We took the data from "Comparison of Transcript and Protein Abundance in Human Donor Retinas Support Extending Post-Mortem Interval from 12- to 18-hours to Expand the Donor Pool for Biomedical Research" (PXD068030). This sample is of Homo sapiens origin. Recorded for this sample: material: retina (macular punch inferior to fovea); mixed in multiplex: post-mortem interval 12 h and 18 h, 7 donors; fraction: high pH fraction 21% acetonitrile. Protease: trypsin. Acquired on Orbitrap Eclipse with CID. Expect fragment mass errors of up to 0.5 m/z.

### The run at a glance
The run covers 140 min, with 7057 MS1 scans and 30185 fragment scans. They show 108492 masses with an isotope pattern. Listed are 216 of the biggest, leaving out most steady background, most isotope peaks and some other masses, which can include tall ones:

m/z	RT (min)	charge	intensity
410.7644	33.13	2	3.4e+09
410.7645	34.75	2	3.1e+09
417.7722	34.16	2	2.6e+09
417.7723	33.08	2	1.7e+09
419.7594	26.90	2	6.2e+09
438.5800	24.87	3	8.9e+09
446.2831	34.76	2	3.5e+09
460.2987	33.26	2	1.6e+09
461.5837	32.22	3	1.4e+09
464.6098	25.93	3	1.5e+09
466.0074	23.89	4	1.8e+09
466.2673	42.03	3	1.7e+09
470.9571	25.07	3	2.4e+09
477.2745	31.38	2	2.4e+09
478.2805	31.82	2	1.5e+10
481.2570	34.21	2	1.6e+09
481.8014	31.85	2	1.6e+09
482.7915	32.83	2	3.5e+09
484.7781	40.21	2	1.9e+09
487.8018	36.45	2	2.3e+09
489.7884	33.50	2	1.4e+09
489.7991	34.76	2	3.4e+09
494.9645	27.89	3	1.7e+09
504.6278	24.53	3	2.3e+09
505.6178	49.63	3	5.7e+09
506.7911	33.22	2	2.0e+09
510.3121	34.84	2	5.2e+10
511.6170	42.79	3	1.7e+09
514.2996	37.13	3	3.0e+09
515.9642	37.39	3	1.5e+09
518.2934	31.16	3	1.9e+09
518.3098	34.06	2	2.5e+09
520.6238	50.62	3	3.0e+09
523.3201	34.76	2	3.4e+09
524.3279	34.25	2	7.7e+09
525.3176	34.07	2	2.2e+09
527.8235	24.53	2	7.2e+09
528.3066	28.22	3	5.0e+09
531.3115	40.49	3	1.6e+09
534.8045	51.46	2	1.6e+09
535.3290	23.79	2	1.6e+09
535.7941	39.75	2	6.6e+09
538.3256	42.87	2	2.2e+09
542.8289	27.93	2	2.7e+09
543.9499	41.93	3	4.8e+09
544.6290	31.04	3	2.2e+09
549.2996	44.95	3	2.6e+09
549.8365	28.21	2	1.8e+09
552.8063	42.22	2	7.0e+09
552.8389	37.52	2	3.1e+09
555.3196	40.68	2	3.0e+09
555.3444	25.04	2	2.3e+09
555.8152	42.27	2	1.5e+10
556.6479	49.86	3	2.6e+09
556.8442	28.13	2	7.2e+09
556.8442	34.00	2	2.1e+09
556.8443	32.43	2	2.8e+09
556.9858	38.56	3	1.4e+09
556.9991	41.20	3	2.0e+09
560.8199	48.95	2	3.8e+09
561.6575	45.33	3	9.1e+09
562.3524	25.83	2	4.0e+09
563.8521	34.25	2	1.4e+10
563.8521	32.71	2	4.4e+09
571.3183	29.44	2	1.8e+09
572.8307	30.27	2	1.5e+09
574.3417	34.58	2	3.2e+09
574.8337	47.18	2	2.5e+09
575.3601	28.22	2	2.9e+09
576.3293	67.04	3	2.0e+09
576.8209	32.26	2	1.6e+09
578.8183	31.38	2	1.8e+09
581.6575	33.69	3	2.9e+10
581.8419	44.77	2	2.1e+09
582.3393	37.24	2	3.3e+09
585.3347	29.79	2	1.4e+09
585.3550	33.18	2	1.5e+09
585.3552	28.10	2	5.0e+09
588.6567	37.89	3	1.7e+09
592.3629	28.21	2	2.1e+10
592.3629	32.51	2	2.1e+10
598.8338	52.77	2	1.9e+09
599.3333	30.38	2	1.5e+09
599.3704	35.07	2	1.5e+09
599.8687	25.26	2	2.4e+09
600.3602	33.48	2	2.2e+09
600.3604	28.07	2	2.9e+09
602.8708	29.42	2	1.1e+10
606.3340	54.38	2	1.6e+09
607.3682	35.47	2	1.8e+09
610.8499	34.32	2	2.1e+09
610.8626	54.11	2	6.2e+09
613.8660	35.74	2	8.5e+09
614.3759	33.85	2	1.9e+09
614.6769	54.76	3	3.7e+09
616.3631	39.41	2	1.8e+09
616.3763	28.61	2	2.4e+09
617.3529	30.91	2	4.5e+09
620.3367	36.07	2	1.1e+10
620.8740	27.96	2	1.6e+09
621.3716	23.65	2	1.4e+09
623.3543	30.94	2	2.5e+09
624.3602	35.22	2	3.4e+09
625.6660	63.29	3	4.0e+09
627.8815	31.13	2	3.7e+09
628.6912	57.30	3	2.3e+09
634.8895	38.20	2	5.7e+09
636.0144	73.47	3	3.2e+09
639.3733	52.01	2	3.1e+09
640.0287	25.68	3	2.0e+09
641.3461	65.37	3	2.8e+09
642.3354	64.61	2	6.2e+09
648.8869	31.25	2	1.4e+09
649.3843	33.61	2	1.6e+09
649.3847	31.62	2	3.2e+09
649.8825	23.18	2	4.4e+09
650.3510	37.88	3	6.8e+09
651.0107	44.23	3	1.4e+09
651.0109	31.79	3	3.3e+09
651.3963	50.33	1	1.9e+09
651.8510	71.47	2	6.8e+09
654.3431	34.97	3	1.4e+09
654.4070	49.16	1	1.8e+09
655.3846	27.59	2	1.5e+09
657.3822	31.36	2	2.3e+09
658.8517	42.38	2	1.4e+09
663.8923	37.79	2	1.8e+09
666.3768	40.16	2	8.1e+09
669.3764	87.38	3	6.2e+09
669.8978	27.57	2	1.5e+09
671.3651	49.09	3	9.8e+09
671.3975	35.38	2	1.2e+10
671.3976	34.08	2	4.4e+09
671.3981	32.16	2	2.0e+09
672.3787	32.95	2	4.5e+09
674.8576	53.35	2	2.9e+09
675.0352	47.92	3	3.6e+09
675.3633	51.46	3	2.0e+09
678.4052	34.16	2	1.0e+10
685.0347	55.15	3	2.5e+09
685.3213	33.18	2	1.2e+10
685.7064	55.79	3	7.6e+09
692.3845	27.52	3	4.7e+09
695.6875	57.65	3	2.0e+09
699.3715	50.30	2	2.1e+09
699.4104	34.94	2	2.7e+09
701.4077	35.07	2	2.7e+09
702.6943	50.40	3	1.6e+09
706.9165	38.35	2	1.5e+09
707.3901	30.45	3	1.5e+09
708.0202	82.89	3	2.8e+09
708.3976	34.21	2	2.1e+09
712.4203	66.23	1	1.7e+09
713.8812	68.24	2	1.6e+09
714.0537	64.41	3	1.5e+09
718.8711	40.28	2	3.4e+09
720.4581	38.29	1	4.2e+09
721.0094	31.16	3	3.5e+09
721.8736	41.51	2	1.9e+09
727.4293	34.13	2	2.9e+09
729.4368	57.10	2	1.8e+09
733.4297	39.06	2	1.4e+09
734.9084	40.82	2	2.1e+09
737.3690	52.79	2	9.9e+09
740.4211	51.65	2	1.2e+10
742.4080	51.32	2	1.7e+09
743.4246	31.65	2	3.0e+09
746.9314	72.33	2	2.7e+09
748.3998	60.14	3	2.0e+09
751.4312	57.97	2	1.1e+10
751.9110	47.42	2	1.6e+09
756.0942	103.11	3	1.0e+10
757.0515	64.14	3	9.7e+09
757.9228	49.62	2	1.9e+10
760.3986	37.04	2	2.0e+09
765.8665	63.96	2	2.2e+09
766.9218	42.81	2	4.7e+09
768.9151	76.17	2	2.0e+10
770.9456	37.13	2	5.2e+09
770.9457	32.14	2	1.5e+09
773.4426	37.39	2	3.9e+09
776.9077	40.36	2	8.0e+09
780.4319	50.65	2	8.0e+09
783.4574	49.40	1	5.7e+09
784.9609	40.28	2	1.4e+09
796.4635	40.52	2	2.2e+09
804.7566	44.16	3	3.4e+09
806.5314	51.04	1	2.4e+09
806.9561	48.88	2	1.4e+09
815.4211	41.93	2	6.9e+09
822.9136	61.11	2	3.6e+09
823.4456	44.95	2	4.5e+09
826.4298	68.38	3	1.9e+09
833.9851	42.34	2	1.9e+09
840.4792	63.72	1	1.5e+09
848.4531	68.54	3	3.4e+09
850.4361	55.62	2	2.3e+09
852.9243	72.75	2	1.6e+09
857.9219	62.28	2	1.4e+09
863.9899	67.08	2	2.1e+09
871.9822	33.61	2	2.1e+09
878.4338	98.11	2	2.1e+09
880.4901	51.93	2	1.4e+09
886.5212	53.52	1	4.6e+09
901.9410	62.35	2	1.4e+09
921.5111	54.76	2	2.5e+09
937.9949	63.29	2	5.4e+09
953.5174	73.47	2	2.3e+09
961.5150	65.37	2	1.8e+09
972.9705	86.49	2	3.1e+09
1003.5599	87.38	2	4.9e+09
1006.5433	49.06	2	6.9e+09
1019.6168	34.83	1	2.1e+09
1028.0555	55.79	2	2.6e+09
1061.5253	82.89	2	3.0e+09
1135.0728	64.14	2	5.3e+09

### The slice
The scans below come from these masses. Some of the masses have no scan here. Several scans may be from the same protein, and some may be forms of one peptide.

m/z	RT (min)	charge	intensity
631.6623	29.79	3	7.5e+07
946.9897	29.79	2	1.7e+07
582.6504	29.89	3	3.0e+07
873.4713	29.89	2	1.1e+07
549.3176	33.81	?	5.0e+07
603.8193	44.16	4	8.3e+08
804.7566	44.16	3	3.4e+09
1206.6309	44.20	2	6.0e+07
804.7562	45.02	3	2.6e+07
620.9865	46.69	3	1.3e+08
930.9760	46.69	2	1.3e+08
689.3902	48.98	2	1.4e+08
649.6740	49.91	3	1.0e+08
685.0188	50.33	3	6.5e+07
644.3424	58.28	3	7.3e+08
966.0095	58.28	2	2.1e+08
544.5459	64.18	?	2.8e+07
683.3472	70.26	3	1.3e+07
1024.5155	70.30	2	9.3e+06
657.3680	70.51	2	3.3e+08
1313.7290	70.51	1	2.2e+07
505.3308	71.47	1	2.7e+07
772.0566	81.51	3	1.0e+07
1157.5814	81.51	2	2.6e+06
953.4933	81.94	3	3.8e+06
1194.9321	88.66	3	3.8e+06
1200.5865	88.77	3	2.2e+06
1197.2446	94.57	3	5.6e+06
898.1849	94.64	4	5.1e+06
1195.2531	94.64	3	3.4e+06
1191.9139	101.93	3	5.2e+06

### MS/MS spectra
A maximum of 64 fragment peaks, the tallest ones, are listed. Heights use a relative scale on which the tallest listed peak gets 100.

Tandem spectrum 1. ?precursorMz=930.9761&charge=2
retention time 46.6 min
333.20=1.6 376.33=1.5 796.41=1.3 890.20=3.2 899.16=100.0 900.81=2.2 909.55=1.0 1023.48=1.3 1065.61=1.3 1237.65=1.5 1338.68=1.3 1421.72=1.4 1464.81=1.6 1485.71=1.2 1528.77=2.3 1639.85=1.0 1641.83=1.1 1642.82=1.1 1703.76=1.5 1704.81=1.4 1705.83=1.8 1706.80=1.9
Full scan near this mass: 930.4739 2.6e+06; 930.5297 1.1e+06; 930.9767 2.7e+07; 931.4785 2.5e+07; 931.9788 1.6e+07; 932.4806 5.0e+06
Matched peaks:
333.20 y3
1065.61 b7
1528.77 b11
Best hit: (+304.21)-AM(+15.99)TTLNIQYGDSAR
Match confidence: 0.90
Also possible: nothing close
Protein: Guanine nucleotide-binding protein G(t) subunit alpha-1 (GNAT1, P11488)

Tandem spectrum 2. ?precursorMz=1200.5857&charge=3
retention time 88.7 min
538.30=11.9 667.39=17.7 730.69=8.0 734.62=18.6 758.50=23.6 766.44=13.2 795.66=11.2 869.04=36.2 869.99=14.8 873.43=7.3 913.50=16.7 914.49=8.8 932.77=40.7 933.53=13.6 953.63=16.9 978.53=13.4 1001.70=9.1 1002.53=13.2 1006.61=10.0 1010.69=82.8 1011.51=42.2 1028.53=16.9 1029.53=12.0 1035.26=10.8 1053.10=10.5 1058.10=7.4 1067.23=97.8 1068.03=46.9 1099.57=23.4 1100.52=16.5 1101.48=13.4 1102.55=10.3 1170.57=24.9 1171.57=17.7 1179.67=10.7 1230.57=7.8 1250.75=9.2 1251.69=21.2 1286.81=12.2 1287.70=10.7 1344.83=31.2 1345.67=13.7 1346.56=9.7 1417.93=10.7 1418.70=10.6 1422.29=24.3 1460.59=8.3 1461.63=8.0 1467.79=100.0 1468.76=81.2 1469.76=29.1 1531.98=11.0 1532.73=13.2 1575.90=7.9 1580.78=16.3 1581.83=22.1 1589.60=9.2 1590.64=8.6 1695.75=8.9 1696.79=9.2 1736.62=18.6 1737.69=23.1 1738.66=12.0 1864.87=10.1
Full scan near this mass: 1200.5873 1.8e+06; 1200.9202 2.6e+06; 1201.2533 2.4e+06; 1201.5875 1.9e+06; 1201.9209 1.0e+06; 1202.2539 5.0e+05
Matched peaks:
538.30 y2
667.39 y3
730.69 b10^2
734.62 y11^2
766.44 y4
869.04 b12^2
873.43 b5
913.50 y5
914.49 y5 M+1
932.77 y15^2
1002.53 b6
1010.69 b15^2
1028.53 y6
1029.53 y6 M+1
1058.10 b16-H2O^2
1067.23 b16^2
1099.57 y7
1100.52 y7 M+1
1170.57 y8
1171.57 y8 M+1
1230.57 b8
1286.81 b21^2
1417.93 b23^2
1460.59 b10
1461.63 b10 M+1
1467.79 y11
1468.76 y11 M+1
1531.98 b25^2
1580.78 y12
1589.60 b11
1590.64 b11 M+1
1695.75 y13
1696.79 y13 M+1
1736.62 b12
1737.69 b12 M+1
Best hit: (+304.21)-SHC(+57.02)IAEVEN(+0.98)DEM(+15.99)PADLPSLAADFVESK(+304.21)
Match confidence: 0.95
Also possible: nothing close
Protein: Albumin (ALB, P02768)

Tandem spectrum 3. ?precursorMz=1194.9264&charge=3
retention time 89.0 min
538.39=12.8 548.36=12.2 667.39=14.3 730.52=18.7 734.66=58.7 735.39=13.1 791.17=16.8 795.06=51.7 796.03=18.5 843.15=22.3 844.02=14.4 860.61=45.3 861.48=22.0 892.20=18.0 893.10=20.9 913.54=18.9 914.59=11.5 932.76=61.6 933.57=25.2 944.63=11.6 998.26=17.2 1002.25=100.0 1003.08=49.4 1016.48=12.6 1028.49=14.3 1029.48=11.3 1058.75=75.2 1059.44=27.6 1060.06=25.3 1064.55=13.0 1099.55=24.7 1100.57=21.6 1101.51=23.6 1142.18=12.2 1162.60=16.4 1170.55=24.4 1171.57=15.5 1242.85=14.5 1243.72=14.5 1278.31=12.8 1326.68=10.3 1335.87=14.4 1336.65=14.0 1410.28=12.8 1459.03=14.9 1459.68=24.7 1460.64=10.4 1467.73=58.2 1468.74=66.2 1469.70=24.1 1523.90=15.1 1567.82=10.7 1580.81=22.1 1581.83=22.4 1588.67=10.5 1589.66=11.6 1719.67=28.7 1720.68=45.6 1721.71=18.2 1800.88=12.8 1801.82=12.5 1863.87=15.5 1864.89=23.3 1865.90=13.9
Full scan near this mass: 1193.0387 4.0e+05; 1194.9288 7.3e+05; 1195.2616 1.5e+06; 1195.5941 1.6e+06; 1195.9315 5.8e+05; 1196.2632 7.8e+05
Relative to scan 2, this peptide measures about 16.98 Da lighter. The peaks in common include that scan's y5, y6, y7, y8, y11, y11^2, y12 and y15^2. Moved by the same mass, divided by the ion's charge: that scan's b12 to 1719.67, b12^2 to 860.61, b15^2 to 1002.25, b16^2 to 1058.75, b21^2 to 1278.31.
Matched peaks:
538.39 y2
667.39 y3
730.52 b10^2
734.66 y11^2
791.17 y12^2
795.06 b11^2
860.61 b12^2
913.54 y5
914.59 y5 M+1
932.76 y15^2
944.63 b14^2
998.26 y16^2
1002.25 b15^2
1028.49 y6
1029.48 y6 M+1
1058.75 b16^2
1064.55 y26^3
1099.55 y7
1100.57 y7 M+1
1101.51 b7
1170.55 y8
1171.57 y8 M+1
1242.85 b20^2
1278.31 b21^2
1326.68 b22-H2O^2 or b9-H2O
1335.87 b22^2
1459.03 b24^2
1459.68 b10
1460.64 b10 M+1
1467.73 y11
1468.74 y11 M+1
1580.81 y12
1581.83 y12 M+1
1588.67 b11
1589.66 b11 M+1
1719.67 b12
1863.87 y15
Best hit: (+304.21)-SHC(+57.02)IAEVENDEMPADLPSLAADFVESK(+304.21)
Match confidence: 0.99
Also possible: nothing close
Protein: Albumin (ALB, P02768)

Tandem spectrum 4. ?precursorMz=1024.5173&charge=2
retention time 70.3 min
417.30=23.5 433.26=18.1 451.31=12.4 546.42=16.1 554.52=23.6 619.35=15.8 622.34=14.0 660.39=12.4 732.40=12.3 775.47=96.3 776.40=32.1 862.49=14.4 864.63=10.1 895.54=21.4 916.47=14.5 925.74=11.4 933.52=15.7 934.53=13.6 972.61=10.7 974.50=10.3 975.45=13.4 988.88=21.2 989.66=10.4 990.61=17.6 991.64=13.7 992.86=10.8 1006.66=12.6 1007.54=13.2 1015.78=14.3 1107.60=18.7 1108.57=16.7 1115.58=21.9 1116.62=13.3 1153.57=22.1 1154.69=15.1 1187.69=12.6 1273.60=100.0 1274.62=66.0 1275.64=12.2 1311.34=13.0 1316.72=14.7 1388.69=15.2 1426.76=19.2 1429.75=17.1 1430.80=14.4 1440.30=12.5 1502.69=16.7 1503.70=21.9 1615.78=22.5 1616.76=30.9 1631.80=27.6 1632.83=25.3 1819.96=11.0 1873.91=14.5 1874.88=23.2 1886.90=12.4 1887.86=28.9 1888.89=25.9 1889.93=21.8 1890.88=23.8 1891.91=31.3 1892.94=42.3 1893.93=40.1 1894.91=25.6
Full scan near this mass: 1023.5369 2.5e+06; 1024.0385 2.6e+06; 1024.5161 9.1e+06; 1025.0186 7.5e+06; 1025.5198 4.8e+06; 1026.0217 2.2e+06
Matched peaks:
417.30 y3
433.26 b1
546.42 b2
619.35 y5
660.39 b3
732.40 y6
775.47 b4
776.40 b4 M+1
862.49 b5
895.54 y7
916.47 b6-NH3
933.52 b6
972.61 b7-H2O
990.61 b7
991.64 b7 M+1
1015.78 p-H2O^2
1115.58 y9
1116.62 y9 M+1
1153.57 b8
1154.69 b8 M+1
1273.60 y11
1274.62 y11 M+1
1316.72 b9
1388.69 y12
1429.75 b10
1430.80 b10 M+1
1502.69 y13
1615.78 y14
1631.80 b12
1632.83 b12 M+1
1873.91 b14
Best hit: (+304.21)-QLNDSAGYYLSDLER
Match confidence: 0.99
Also possible: nothing close
Protein: Guanine nucleotide-binding protein G(t) subunit alpha-1 (GNAT1, P11488)

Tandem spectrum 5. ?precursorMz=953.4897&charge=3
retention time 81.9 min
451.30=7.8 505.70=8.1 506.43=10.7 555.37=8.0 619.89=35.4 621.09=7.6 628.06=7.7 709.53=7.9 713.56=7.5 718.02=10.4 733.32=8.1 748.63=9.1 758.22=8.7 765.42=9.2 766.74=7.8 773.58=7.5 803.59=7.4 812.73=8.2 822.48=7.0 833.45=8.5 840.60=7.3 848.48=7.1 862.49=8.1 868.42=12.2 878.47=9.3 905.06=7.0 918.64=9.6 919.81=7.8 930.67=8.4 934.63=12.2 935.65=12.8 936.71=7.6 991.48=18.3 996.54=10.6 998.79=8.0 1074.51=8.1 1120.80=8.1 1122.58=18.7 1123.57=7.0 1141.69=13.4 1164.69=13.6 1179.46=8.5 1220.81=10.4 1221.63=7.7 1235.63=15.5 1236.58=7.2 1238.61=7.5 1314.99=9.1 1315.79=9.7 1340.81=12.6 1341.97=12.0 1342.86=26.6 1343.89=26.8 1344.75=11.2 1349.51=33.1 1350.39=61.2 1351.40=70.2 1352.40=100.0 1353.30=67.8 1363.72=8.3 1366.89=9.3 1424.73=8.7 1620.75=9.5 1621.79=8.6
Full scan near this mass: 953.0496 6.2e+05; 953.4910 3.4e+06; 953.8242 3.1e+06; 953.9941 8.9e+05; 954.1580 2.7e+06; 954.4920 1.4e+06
Matched peaks:
555.37 y6^2
619.89 y7^2
718.02 b10^2
733.32 b4
748.63 y10^2
803.59 y11-H2O^2
812.73 y11^2
862.49 b5
934.63 y13^2
991.48 b6
996.54 y5
1120.80 y16^2
1122.58 b7
1123.57 b7 M+1
1220.81 y18^2
1235.63 b8
1236.58 b8 M+1
1238.61 y7
1342.86 b18^2
1363.72 b9
1424.73 y9
1620.75 b12
1621.79 b12 M+1
Best hit: (+304.21)-NLSNEEMIQAADELEEMK(+304.21)R
Match confidence: 0.99
Also possible: nothing close
Protein: Transcription elongation factor A protein-like 1 (TCEAL1, Q15170)

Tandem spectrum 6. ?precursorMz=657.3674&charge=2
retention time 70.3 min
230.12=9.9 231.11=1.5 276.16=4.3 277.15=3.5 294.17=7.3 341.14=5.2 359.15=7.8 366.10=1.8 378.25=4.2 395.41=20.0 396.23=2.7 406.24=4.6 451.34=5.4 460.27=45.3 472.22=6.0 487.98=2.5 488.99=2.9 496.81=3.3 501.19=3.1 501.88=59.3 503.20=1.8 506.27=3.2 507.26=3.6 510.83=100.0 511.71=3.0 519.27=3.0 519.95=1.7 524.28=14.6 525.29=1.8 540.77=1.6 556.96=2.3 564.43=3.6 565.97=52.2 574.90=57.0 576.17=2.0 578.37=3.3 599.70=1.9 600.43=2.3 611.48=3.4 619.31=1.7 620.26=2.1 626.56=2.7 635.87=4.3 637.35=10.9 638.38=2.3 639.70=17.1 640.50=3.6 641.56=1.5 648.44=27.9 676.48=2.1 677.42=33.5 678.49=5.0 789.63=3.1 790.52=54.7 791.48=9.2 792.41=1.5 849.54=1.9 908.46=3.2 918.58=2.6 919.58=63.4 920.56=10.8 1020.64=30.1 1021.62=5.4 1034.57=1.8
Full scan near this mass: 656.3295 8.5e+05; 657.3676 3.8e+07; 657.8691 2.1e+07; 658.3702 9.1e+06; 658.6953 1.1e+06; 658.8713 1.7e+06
Matched peaks:
276.16 y2-H2O
294.17 y2
395.41 y3 or y7-H2O^2
406.24 b1
506.27 y4-H2O
524.28 y4
525.29 y4 M+1
564.43 b3
619.31 y5-H2O
620.26 y5-NH3
637.35 y5
638.38 y5 M+1
648.44 p-H2O^2
677.42 b4
678.49 b4 M+1
790.52 b5
791.48 b5 M+1
908.46 y8
919.58 b6
920.56 b6 M+1
1020.64 b7
1021.62 b7 M+1
Best hit: (+304.21)-TTGIIETQF
Match confidence: 0.99
Also possible: nothing close
Protein: Guanine nucleotide-binding protein G(t) subunit alpha-1 (GNAT1, P11488) (or a close relative)

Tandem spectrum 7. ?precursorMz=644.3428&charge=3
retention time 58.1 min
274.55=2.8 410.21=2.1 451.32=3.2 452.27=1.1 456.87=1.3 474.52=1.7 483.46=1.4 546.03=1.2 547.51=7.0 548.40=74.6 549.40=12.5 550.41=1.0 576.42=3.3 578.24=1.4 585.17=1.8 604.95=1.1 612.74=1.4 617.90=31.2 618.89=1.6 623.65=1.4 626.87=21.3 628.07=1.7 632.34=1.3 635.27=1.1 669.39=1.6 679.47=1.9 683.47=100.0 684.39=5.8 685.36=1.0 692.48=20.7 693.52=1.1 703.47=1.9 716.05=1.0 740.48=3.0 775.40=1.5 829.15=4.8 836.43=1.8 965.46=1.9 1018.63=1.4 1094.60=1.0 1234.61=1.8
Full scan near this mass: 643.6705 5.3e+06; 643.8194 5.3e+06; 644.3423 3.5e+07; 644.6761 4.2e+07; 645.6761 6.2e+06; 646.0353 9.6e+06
Matched peaks:
274.55 y2^2
451.32 y1
452.27 y1 M+1
548.40 y2
549.40 y2 M+1
576.42 b8^2
617.90 b9-H2O^2
626.87 b9^2
683.47 b10-H2O^2
692.48 b10^2
965.46 b6
Best hit: (+304.21)-MADTIEEGTMPK(+304.21)
Match confidence: 0.99
Also possible: nothing close
Protein: Guanine nucleotide-binding protein G(t) subunit alpha-1 (GNAT1, P11488)

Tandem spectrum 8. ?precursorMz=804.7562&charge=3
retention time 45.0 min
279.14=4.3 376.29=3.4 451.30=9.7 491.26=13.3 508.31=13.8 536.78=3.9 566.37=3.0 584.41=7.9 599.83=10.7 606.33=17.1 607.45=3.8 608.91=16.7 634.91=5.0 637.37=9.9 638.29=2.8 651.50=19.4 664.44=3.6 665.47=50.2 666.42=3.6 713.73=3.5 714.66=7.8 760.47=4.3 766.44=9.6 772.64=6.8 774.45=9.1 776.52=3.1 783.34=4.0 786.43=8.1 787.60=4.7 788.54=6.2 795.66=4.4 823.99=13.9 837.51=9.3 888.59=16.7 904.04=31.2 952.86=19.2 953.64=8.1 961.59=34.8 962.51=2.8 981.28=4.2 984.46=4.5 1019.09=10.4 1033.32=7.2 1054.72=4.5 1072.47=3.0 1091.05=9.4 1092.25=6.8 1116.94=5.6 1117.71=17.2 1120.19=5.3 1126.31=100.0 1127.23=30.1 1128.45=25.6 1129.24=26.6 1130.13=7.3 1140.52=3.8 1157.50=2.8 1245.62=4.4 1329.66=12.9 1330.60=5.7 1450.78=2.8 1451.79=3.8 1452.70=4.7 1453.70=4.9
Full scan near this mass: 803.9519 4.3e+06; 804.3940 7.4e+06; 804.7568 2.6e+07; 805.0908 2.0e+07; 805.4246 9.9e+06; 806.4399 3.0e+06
Matched peaks:
376.29 b1
451.30 y1
491.26 b2
508.31 y2
584.41 b5^2
606.33 b3
607.45 b3 M+1
634.91 b6^2
637.37 y3
638.29 y3 M+1
766.44 y4
788.54 b8^2
823.99 b9^2
837.51 y5
888.59 b10^2
904.04 y10^2
952.86 b11^2
961.59 y11^2
984.46 y6
1019.09 y12^2
1245.62 y8
Best hit: (+304.21)-ADDK(+304.21)ETC(+57.02)FAEEGK(+304.21)
Match confidence: 0.99
Also possible: nothing close
Protein: Albumin (ALB, P02768)

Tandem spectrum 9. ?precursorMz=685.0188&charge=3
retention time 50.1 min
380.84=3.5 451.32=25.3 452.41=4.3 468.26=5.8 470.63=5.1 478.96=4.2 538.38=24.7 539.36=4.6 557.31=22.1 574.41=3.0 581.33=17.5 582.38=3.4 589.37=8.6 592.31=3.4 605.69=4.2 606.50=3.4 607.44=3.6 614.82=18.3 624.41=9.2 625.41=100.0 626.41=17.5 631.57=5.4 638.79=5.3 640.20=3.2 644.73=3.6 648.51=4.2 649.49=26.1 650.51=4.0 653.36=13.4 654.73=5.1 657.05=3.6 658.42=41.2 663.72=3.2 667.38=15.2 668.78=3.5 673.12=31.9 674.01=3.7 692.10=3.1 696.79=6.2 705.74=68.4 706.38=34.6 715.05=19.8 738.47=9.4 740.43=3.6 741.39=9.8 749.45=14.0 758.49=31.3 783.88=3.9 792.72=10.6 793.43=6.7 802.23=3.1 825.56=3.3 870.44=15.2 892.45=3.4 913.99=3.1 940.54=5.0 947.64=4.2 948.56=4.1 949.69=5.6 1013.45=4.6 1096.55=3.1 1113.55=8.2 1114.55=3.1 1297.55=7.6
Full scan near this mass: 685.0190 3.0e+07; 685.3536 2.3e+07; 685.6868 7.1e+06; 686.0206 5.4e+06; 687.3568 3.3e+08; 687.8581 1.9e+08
Matched peaks:
451.32 y1
452.41 y1 M+1
468.26 b1
538.38 y2
539.36 y2 M+1
557.31 b6^2
581.33 b2
582.38 b2 M+1
592.31 y8^2
607.44 y3-H2O
614.82 b7^2
625.41 y3
626.41 y3 M+1
649.49 b8-H2O^2
657.05 y9^2
658.42 b8^2
705.74 b9-H2O^2
715.05 b9^2
738.47 y4
741.39 b3
749.45 b10-H2O^2
758.49 b10^2
825.56 y5
870.44 b4
940.54 y6
1096.55 b6-NH3
1113.55 b6
1114.55 b6 M+1
1297.55 b8-H2O
Best hit: (+304.21)-YIC(+57.02)EN(+0.98)QDSISSK(+304.21)
Match confidence: 0.65
Also possible: (+304.21)-YIC(+57.02)ENQ(+0.98)DSISSK(+304.21) 0.35
The fragments leave the site open.
Protein: Albumin (ALB, P02768)

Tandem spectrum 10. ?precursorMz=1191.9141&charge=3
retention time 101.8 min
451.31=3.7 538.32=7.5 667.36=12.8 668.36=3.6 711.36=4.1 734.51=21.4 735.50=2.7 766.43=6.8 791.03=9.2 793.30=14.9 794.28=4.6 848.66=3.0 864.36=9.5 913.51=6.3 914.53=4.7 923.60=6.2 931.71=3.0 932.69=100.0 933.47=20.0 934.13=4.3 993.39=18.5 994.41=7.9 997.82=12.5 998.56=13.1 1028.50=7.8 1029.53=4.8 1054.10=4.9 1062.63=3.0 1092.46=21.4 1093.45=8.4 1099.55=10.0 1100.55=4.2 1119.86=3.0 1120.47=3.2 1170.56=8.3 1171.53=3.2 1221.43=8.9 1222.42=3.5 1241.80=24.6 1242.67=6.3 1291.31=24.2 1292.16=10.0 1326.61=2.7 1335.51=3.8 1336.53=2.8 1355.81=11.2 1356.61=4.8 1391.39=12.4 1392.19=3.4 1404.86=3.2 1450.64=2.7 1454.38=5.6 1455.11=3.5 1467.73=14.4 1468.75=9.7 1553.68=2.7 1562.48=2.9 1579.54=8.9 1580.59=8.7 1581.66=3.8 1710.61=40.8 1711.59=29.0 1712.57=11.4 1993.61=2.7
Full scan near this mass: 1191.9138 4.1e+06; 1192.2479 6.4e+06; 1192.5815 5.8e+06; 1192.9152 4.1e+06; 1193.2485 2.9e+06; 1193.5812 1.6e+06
Compared with scan 3, this peptide measures about 9.04 Da lighter. The peaks in common include that scan's y5, y6, y7, y8, y11, y11^2, y12^2 and y15^2. Shifted by that mass, divided by the ion's charge: scan 3's b7 to 1092.46, b10 to 1450.64, b11 to 1579.54, b12 to 1710.61, b24^2 to 1454.38.
Matched peaks:
451.31 y1
538.32 y2
667.36 y3
734.51 y11^2
766.43 y4
791.03 y12^2
793.30 b4
794.28 b4 M+1
848.66 y13^2
864.36 b5
913.51 y5
914.53 y5 M+1
923.60 y15-H2O^2
932.69 y15^2
993.39 b6
994.41 b6 M+1
997.82 b15^2 or y16^2
1028.50 y6
1029.53 y6 M+1
1062.63 y17^2
1092.46 b7
1093.45 b7 M+1
1099.55 y7
1100.55 y7 M+1
1120.47 y18^2
1170.56 y8
1171.53 y8 M+1
1221.43 b8
1222.42 b8 M+1
1241.80 y20^2
1291.31 y21^2
1335.51 b9
1336.53 b9 M+1
1355.81 y22^2
1391.39 y23^2
1404.86 b23^2
1450.64 b10
1454.38 b24^2
1467.73 y11
1468.75 y11 M+1
1579.54 b11
1580.59 b11 M+1
1710.61 b12
1711.59 b12 M+1
Best hit: (+304.21)-SHC(+47.98)IAEVENDEMPADLPSLAADFVESK(+304.21)
Match confidence: 0.85
Also possible: none of these 0.15
Protein: Albumin (ALB, P02768)

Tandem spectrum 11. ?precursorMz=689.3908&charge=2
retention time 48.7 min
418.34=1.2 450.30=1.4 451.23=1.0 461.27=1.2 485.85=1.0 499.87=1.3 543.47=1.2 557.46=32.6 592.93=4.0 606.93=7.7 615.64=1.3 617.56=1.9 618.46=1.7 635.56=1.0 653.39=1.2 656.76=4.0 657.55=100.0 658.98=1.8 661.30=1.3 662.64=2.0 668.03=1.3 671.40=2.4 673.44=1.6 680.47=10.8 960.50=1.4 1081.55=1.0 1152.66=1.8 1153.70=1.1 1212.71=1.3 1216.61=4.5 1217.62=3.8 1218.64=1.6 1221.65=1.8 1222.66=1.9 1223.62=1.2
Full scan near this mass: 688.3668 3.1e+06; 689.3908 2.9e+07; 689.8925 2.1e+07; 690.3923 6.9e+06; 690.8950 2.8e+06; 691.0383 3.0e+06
Matched peaks:
557.46 b7^2
606.93 b8^2
680.47 p-H2O^2
Best hit: (+304.21)-LVRPEVDVM(+15.99)
Match confidence: 0.99
Also possible: nothing close
Protein: Albumin (ALB, P02768)

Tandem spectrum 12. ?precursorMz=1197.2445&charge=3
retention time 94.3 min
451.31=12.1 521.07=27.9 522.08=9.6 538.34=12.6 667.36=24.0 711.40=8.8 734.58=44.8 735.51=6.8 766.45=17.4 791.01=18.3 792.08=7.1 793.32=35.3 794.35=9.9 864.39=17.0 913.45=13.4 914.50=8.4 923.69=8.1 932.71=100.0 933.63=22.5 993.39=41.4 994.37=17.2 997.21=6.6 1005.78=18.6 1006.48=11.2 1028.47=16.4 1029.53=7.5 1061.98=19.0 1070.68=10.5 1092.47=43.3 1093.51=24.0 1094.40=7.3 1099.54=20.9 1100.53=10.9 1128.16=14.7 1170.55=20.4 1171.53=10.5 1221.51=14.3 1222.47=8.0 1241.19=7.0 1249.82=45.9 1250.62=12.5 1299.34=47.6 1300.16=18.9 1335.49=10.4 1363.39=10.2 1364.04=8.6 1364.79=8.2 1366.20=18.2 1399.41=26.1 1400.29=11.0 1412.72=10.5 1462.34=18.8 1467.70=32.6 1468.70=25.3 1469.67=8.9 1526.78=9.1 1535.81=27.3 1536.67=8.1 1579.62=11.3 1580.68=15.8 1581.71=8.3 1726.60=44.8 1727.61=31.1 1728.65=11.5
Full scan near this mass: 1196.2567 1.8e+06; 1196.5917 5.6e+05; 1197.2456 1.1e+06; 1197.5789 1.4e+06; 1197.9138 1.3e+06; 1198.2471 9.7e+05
Relative to scan 10, this peptide measures about 15.99 Da heavier. The peaks in common include that scan's y5, y6, y7, y8, y11, y11^2, y12^2 and y15^2. Shifted by that mass, divided by the ion's charge: scan 10's b12 to 1726.60, b23^2 to 1412.72, b24^2 to 1462.34, y17^2 to 1070.68, y18^2 to 1128.16.
Matched peaks:
451.31 y1
538.34 y2
667.36 y3
734.58 y11^2
766.45 y4
791.01 y12^2
793.32 b4
794.35 b4 M+1
864.39 b5
913.45 y5
914.50 y5 M+1
932.71 y15^2
993.39 b6
994.37 b6 M+1
1006.48 y16^2
1028.47 y6
1029.53 y6 M+1
1070.68 y17^2
1092.47 b7
1093.51 b7 M+1
1099.54 y7
1100.53 y7 M+1
1128.16 y18^2
1170.55 y8
1171.53 y8 M+1
1221.51 b8
1222.47 b8 M+1
1249.82 y20^2
1299.34 y21^2
1335.49 b9
1364.04 y22^2
1399.41 y23^2
1412.72 b23^2
1462.34 b24^2
1467.70 y11
1468.70 y11 M+1
1526.78 b25^2
1579.62 b11
1580.68 y12
1581.71 y12 M+1
1726.60 b12
1727.61 b12 M+1
Best hit: (+304.21)-SHC(+47.98)IAEVENDEM(+15.99)PADLPSLAADFVESK(+304.21)
Match confidence: 0.85
Also possible: none of these 0.15
Protein: Albumin (ALB, P02768)

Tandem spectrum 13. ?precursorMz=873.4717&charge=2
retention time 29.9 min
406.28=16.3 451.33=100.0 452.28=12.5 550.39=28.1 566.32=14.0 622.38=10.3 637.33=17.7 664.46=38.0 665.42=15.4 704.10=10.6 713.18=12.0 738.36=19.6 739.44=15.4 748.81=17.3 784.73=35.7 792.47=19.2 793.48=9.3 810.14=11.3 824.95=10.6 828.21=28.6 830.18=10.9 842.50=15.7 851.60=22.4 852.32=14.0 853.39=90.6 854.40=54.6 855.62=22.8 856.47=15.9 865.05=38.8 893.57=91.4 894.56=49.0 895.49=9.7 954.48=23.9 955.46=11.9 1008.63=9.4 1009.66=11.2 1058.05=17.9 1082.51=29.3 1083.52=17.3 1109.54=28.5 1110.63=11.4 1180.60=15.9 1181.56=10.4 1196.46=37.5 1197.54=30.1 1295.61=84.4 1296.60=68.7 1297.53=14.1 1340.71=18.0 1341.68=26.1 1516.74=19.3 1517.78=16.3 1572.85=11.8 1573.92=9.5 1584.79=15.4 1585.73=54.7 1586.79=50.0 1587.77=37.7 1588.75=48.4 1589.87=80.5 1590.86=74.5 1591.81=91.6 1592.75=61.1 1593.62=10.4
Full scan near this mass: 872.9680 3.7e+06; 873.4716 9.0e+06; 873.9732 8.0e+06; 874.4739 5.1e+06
Matched peaks:
406.28 b1
451.33 y1
452.28 y1 M+1
550.39 y2
566.32 b2
637.33 b3
664.46 y3
665.42 y3 M+1
738.36 b4
792.47 y4
793.48 y4 M+1
853.39 b5
854.40 b5 M+1
893.57 y5
894.56 y5 M+1
954.48 b6
955.46 b6 M+1
1008.63 y6
1082.51 b7
1083.52 b7 M+1
1109.54 y7
1110.63 y7 M+1
1180.60 y8
1181.56 y8 M+1
1196.46 b8
1197.54 b8 M+1
1295.61 b9
1296.60 b9 M+1
1340.71 y9
Best hit: (+304.21)-TC(+57.02)ATDTQNVK(+304.21)
Match confidence: 0.99
Also possible: nothing close
Protein: Guanine nucleotide-binding protein G(t) subunit alpha-1 (GNAT1, P11488) (or a close relative)

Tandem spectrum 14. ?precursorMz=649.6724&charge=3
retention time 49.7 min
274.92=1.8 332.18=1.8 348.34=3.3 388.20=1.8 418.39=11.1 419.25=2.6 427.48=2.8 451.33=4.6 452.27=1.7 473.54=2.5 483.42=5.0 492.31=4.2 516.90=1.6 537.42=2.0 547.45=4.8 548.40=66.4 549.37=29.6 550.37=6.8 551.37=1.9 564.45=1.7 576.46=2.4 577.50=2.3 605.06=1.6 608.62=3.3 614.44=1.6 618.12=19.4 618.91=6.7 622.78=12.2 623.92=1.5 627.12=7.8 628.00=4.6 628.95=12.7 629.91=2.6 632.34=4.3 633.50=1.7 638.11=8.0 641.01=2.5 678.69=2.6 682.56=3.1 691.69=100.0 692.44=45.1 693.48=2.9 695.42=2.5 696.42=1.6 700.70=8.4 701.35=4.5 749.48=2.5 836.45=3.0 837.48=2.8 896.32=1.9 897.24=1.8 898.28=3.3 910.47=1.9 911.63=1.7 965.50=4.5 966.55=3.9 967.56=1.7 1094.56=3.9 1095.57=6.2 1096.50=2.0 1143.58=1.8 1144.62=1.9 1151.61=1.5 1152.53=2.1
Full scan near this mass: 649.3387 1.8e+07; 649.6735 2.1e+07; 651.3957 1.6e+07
Compared with scan 7, this peptide measures about 15.99 Da heavier. Recurring here: that scan's b6, b8^2, y1 and y2. Moved by the same mass, divided by the ion's charge: scan 7's b10^2 to 700.70.
Matched peaks:
348.34 y3^2
451.33 y1
452.27 y1 M+1
548.40 y2
549.37 y2 M+1
576.46 b8^2
618.12 b9-H2O^2
691.69 b10-H2O^2
695.42 y3
700.70 b10^2
965.50 b6
1094.56 b7
1151.61 b8
Best hit: (+304.21)-MADTIEEGTM(+15.99)PK(+304.21)
Match confidence: 0.98
Also possible: nothing close
Protein: Guanine nucleotide-binding protein G(t) subunit alpha-1 (GNAT1, P11488)

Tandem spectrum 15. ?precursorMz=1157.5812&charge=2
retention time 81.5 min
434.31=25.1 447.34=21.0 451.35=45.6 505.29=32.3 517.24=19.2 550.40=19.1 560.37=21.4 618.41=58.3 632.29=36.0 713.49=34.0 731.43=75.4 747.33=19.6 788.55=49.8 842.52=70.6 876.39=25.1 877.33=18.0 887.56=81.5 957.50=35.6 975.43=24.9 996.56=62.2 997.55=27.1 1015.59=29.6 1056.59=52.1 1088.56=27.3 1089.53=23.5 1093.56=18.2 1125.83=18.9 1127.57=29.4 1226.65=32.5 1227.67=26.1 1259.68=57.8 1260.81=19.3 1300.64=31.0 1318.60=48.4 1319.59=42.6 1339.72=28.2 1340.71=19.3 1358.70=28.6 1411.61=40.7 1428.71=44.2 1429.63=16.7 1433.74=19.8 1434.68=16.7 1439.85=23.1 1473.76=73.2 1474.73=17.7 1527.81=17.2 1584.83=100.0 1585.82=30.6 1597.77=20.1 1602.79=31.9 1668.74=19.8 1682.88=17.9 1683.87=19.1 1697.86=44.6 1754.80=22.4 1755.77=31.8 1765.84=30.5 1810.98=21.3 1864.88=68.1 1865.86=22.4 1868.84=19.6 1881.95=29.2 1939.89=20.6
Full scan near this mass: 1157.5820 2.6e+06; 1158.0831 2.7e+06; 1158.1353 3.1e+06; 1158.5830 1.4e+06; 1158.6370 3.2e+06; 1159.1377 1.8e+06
Matched peaks:
447.34 b2
517.24 y4
560.37 b3
632.29 y5
747.33 y6
876.39 y7
877.33 y7 M+1
975.43 y8
996.56 b7
997.55 b7 M+1
1088.56 y9
1089.53 y9 M+1
1127.57 b8
1226.65 b9
1227.67 b9 M+1
1318.60 y11
1319.59 y11 M+1
1339.72 b10
1340.71 b10 M+1
1433.74 y12
1434.68 y12 M+1
1682.88 b13
1683.87 b13 M+1
1754.80 y15
Best hit: (+304.21)-AALSAYDMVLVEDDEVNR
Match confidence: 0.99
Also possible: nothing close
Protein: Guanine nucleotide-binding protein G(t) subunit alpha-1 (GNAT1, P11488) (or a close relative)

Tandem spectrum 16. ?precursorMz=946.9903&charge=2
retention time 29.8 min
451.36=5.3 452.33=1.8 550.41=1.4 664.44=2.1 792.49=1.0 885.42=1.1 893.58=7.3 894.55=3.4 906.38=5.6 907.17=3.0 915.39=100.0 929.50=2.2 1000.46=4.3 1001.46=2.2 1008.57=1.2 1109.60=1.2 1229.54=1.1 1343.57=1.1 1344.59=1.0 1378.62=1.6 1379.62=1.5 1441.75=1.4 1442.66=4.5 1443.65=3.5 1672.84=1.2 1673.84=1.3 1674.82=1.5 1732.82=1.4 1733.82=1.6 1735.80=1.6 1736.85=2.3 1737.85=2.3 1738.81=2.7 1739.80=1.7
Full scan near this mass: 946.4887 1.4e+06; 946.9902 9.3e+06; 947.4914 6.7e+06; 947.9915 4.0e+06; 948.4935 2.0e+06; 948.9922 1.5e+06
Against scan 13, this peptide measures about 147.04 Da heavier. The peaks in common include scan 13's y1, y2, y3, y4 and y5. Moved by the same mass: that scan's b4 to 885.42 (b5 here), b5 to 1000.46 (b6 here), b7 to 1229.54 (b8 here), b8 to 1343.57 (b9 here), b9 to 1442.66 (b10 here).
Matched peaks:
451.36 y1
550.41 y2
664.44 y3
792.49 y4
885.42 b5
893.58 y5
894.55 y5 M+1
1000.46 b6
1001.46 b6 M+1
1229.54 b8
1343.57 b9
1344.59 b9 M+1
1442.66 b10
1443.65 b10 M+1
Best hit: (+304.21)-M(+15.99)TC(+57.02)ATDTQNVK(+304.21)
Match confidence: 0.90
Also possible: nothing close
Protein: Guanine nucleotide-binding protein G(t) subunit alpha-1 (GNAT1, P11488) (or a close relative)

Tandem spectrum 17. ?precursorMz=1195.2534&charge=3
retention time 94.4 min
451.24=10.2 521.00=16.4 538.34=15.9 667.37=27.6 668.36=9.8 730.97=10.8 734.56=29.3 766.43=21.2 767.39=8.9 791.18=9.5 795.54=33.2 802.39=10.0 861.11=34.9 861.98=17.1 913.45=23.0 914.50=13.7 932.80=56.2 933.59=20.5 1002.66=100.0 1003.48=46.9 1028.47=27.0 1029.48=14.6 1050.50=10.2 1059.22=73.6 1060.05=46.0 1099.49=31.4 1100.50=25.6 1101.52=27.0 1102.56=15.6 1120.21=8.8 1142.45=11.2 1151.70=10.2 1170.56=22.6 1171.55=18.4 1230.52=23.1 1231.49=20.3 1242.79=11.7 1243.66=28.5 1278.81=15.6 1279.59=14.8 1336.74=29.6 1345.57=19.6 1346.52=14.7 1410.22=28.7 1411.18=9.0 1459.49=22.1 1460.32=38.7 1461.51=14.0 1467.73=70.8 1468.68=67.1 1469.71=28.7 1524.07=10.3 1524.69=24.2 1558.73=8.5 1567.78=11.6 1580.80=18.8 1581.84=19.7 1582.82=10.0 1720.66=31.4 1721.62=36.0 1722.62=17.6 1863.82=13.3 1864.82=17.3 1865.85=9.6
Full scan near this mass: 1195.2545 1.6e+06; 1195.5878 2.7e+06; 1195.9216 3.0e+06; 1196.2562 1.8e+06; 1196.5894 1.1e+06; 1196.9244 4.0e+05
Compared with scan 3, the neutral mass is about 0.98 Da heavier. The peaks in common include scan 3's y6, y7, y8, y11, y11^2, y12, y15 and y15^2.
Matched peaks:
451.24 y1
538.34 y2
667.37 y3
668.36 y3 M+1
730.97 b10^2
734.56 y11^2
766.43 y4
767.39 y4 M+1
795.54 b11^2
802.39 b4
861.11 b12^2
913.45 y5
914.50 y5 M+1
932.80 y15^2
1002.66 b15^2
1028.47 y6
1029.48 y6 M+1
1059.22 b16^2
1099.49 y7
1100.50 y7 M+1
1101.52 b7
1102.56 b7 M+1
1120.21 y18^2
1142.45 b18-NH3^2 or b18-H2O^2
1170.56 y8
1171.55 y8 M+1
1230.52 b8
1231.49 b8 M+1
1278.81 b21^2
1345.57 b9
1346.52 b9 M+1
1459.49 b24^2
1467.73 y11
1468.68 y11 M+1
1524.07 b25^2
1580.80 y12
1581.84 y12 M+1
1720.66 b12
1721.62 b12 M+1
1863.82 y15
1864.82 y15 M+1
Best hit: (+304.21)-SHC(+57.02)IAEVEN(+0.98)DEMPADLPSLAADFVESK(+304.21)
Match confidence: 0.55
Also possible: none of these 0.45
Protein: Albumin (ALB, P02768), if the peptide is right

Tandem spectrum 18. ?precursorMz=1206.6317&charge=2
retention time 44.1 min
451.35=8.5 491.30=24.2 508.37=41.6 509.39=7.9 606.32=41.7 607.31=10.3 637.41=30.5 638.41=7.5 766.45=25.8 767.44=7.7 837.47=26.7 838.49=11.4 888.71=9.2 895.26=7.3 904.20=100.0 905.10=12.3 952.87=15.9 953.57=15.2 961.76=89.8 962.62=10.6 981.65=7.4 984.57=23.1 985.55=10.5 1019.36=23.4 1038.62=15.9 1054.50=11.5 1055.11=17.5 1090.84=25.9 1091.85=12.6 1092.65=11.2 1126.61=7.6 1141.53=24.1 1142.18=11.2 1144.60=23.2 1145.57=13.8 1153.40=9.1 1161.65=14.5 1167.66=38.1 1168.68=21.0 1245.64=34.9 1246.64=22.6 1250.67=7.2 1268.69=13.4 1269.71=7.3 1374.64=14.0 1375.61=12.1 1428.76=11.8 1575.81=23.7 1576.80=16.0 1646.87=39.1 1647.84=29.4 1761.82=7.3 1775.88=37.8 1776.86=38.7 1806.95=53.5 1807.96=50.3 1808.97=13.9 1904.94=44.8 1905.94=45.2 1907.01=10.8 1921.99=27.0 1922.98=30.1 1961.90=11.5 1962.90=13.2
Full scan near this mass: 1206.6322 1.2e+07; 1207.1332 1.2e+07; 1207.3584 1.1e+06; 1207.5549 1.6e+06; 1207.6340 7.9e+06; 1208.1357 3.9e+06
The same neutral mass as scan 8, at another charge. Recurring here: that scan's y3, y4, y5, y6, y8, y10^2, y11^2 and y12^2.
Matched peaks:
451.35 y1
491.30 b2
508.37 y2
509.39 y2 M+1
606.32 b3
607.31 b3 M+1
637.41 y3
638.41 y3 M+1
766.45 y4
767.44 y4 M+1
837.47 y5
838.49 y5 M+1
888.71 b10^2
895.26 y10-H2O^2
904.20 y10^2
961.76 y11^2
981.65 b12^2
984.57 y6
985.55 y6 M+1
1019.36 y12^2
1038.62 b4
1126.61 y7-H2O
1144.60 y7
1145.57 y7 M+1
1167.66 b5
1168.68 b5 M+1
1245.64 y8
1246.64 y8 M+1
1250.67 b6-H2O
1268.69 b6
1269.71 b6 M+1
1374.64 y9
1375.61 y9 M+1
1428.76 b7
1575.81 b8
1576.80 b8 M+1
1646.87 b9
1647.84 b9 M+1
1775.88 b10
1776.86 b10 M+1
1806.95 y10
1807.96 y10 M+1
1904.94 b11
1905.94 b11 M+1
1921.99 y11
1922.98 y11 M+1
1961.90 b12
1962.90 b12 M+1
Best hit: (+304.21)-ADDK(+304.21)ETC(+57.02)FAEEGK(+304.21)
Match confidence: 0.99
Also possible: nothing close
Protein: Albumin (ALB, P02768)

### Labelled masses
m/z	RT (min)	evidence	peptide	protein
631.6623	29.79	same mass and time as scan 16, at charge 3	(+304.21)-M(+15.99)TC(+57.02)ATDTQNVK(+304.21)	GNAT1 (or a close relative)
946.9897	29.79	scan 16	(+304.21)-M(+15.99)TC(+57.02)ATDTQNVK(+304.21)	GNAT1 (or a close relative)
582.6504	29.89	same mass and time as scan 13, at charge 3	(+304.21)-TC(+57.02)ATDTQNVK(+304.21)	GNAT1 (or a close relative)
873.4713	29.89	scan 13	(+304.21)-TC(+57.02)ATDTQNVK(+304.21)	GNAT1 (or a close relative)
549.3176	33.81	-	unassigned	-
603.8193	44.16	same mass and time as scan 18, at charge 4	(+304.21)-ADDK(+304.21)ETC(+57.02)FAEEGK(+304.21)	ALB
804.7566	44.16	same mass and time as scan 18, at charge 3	(+304.21)-ADDK(+304.21)ETC(+57.02)FAEEGK(+304.21)	ALB
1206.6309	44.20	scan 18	(+304.21)-ADDK(+304.21)ETC(+57.02)FAEEGK(+304.21)	ALB
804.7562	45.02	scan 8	(+304.21)-ADDK(+304.21)ETC(+57.02)FAEEGK(+304.21)	ALB
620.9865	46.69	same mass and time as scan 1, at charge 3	(+304.21)-AM(+15.99)TTLNIQYGDSAR	GNAT1
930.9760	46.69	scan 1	(+304.21)-AM(+15.99)TTLNIQYGDSAR	GNAT1
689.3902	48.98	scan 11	(+304.21)-LVRPEVDVM(+15.99)	ALB
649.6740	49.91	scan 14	(+304.21)-MADTIEEGTM(+15.99)PK(+304.21)	GNAT1
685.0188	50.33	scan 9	(+304.21)-YIC(+57.02)EN(+0.98)QDSISSK(+304.21) (site uncertain)	ALB
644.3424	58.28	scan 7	(+304.21)-MADTIEEGTMPK(+304.21)	GNAT1
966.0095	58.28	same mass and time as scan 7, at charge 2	(+304.21)-MADTIEEGTMPK(+304.21)	GNAT1
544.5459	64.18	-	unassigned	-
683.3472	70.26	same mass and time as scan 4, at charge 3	(+304.21)-QLNDSAGYYLSDLER	GNAT1
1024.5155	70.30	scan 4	(+304.21)-QLNDSAGYYLSDLER	GNAT1
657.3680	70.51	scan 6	(+304.21)-TTGIIETQF	GNAT1 (or a close relative)
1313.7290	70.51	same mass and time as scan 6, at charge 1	(+304.21)-TTGIIETQF	GNAT1 (or a close relative)
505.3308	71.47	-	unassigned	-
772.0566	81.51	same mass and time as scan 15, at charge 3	(+304.21)-AALSAYDMVLVEDDEVNR	GNAT1 (or a close relative)
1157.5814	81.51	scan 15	(+304.21)-AALSAYDMVLVEDDEVNR	GNAT1 (or a close relative)
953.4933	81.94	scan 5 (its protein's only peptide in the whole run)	(+304.21)-NLSNEEMIQAADELEEMK(+304.21)R	TCEAL1 (rests on one peptide)
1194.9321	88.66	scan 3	(+304.21)-SHC(+57.02)IAEVENDEMPADLPSLAADFVESK(+304.21)	ALB
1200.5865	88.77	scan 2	(+304.21)-SHC(+57.02)IAEVEN(+0.98)DEM(+15.99)PADLPSLAADFVESK(+304.21)	ALB
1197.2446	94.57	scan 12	(+304.21)-SHC(+47.98)IAEVENDEM(+15.99)PADLPSLAADFVESK(+304.21)	ALB
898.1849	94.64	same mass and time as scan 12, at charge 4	(+304.21)-SHC(+47.98)IAEVENDEM(+15.99)PADLPSLAADFVESK(+304.21)	ALB
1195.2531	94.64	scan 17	(+304.21)-SHC(+57.02)IAEVEN(+0.98)DEMPADLPSLAADFVESK(+304.21) (uncertain)	ALB, if the peptide is right
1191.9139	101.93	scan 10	(+304.21)-SHC(+47.98)IAEVENDEMPADLPSLAADFVESK(+304.21)	ALB

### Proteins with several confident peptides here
- Scans 1, 4, 6, 7, 13, 14, 15 and 16: 7 peptides of Guanine nucleotide-binding protein G(t) subunit alpha-1 (GNAT1, P11488). These scans cover residues 83-96, 106-117, 143-157, 177-185, 221-238 and 319-329 of its 350 residues. 4 of the peptides could also come from a close relative.
- Scans 2, 3, 8, 9, 10, 11, 12 and 18: 4 peptides of Albumin (ALB, P02768). These scans cover residues 139-147, 287-298, 311-337 and 585-597 of its 609 residues. Scan 17 may belong here too.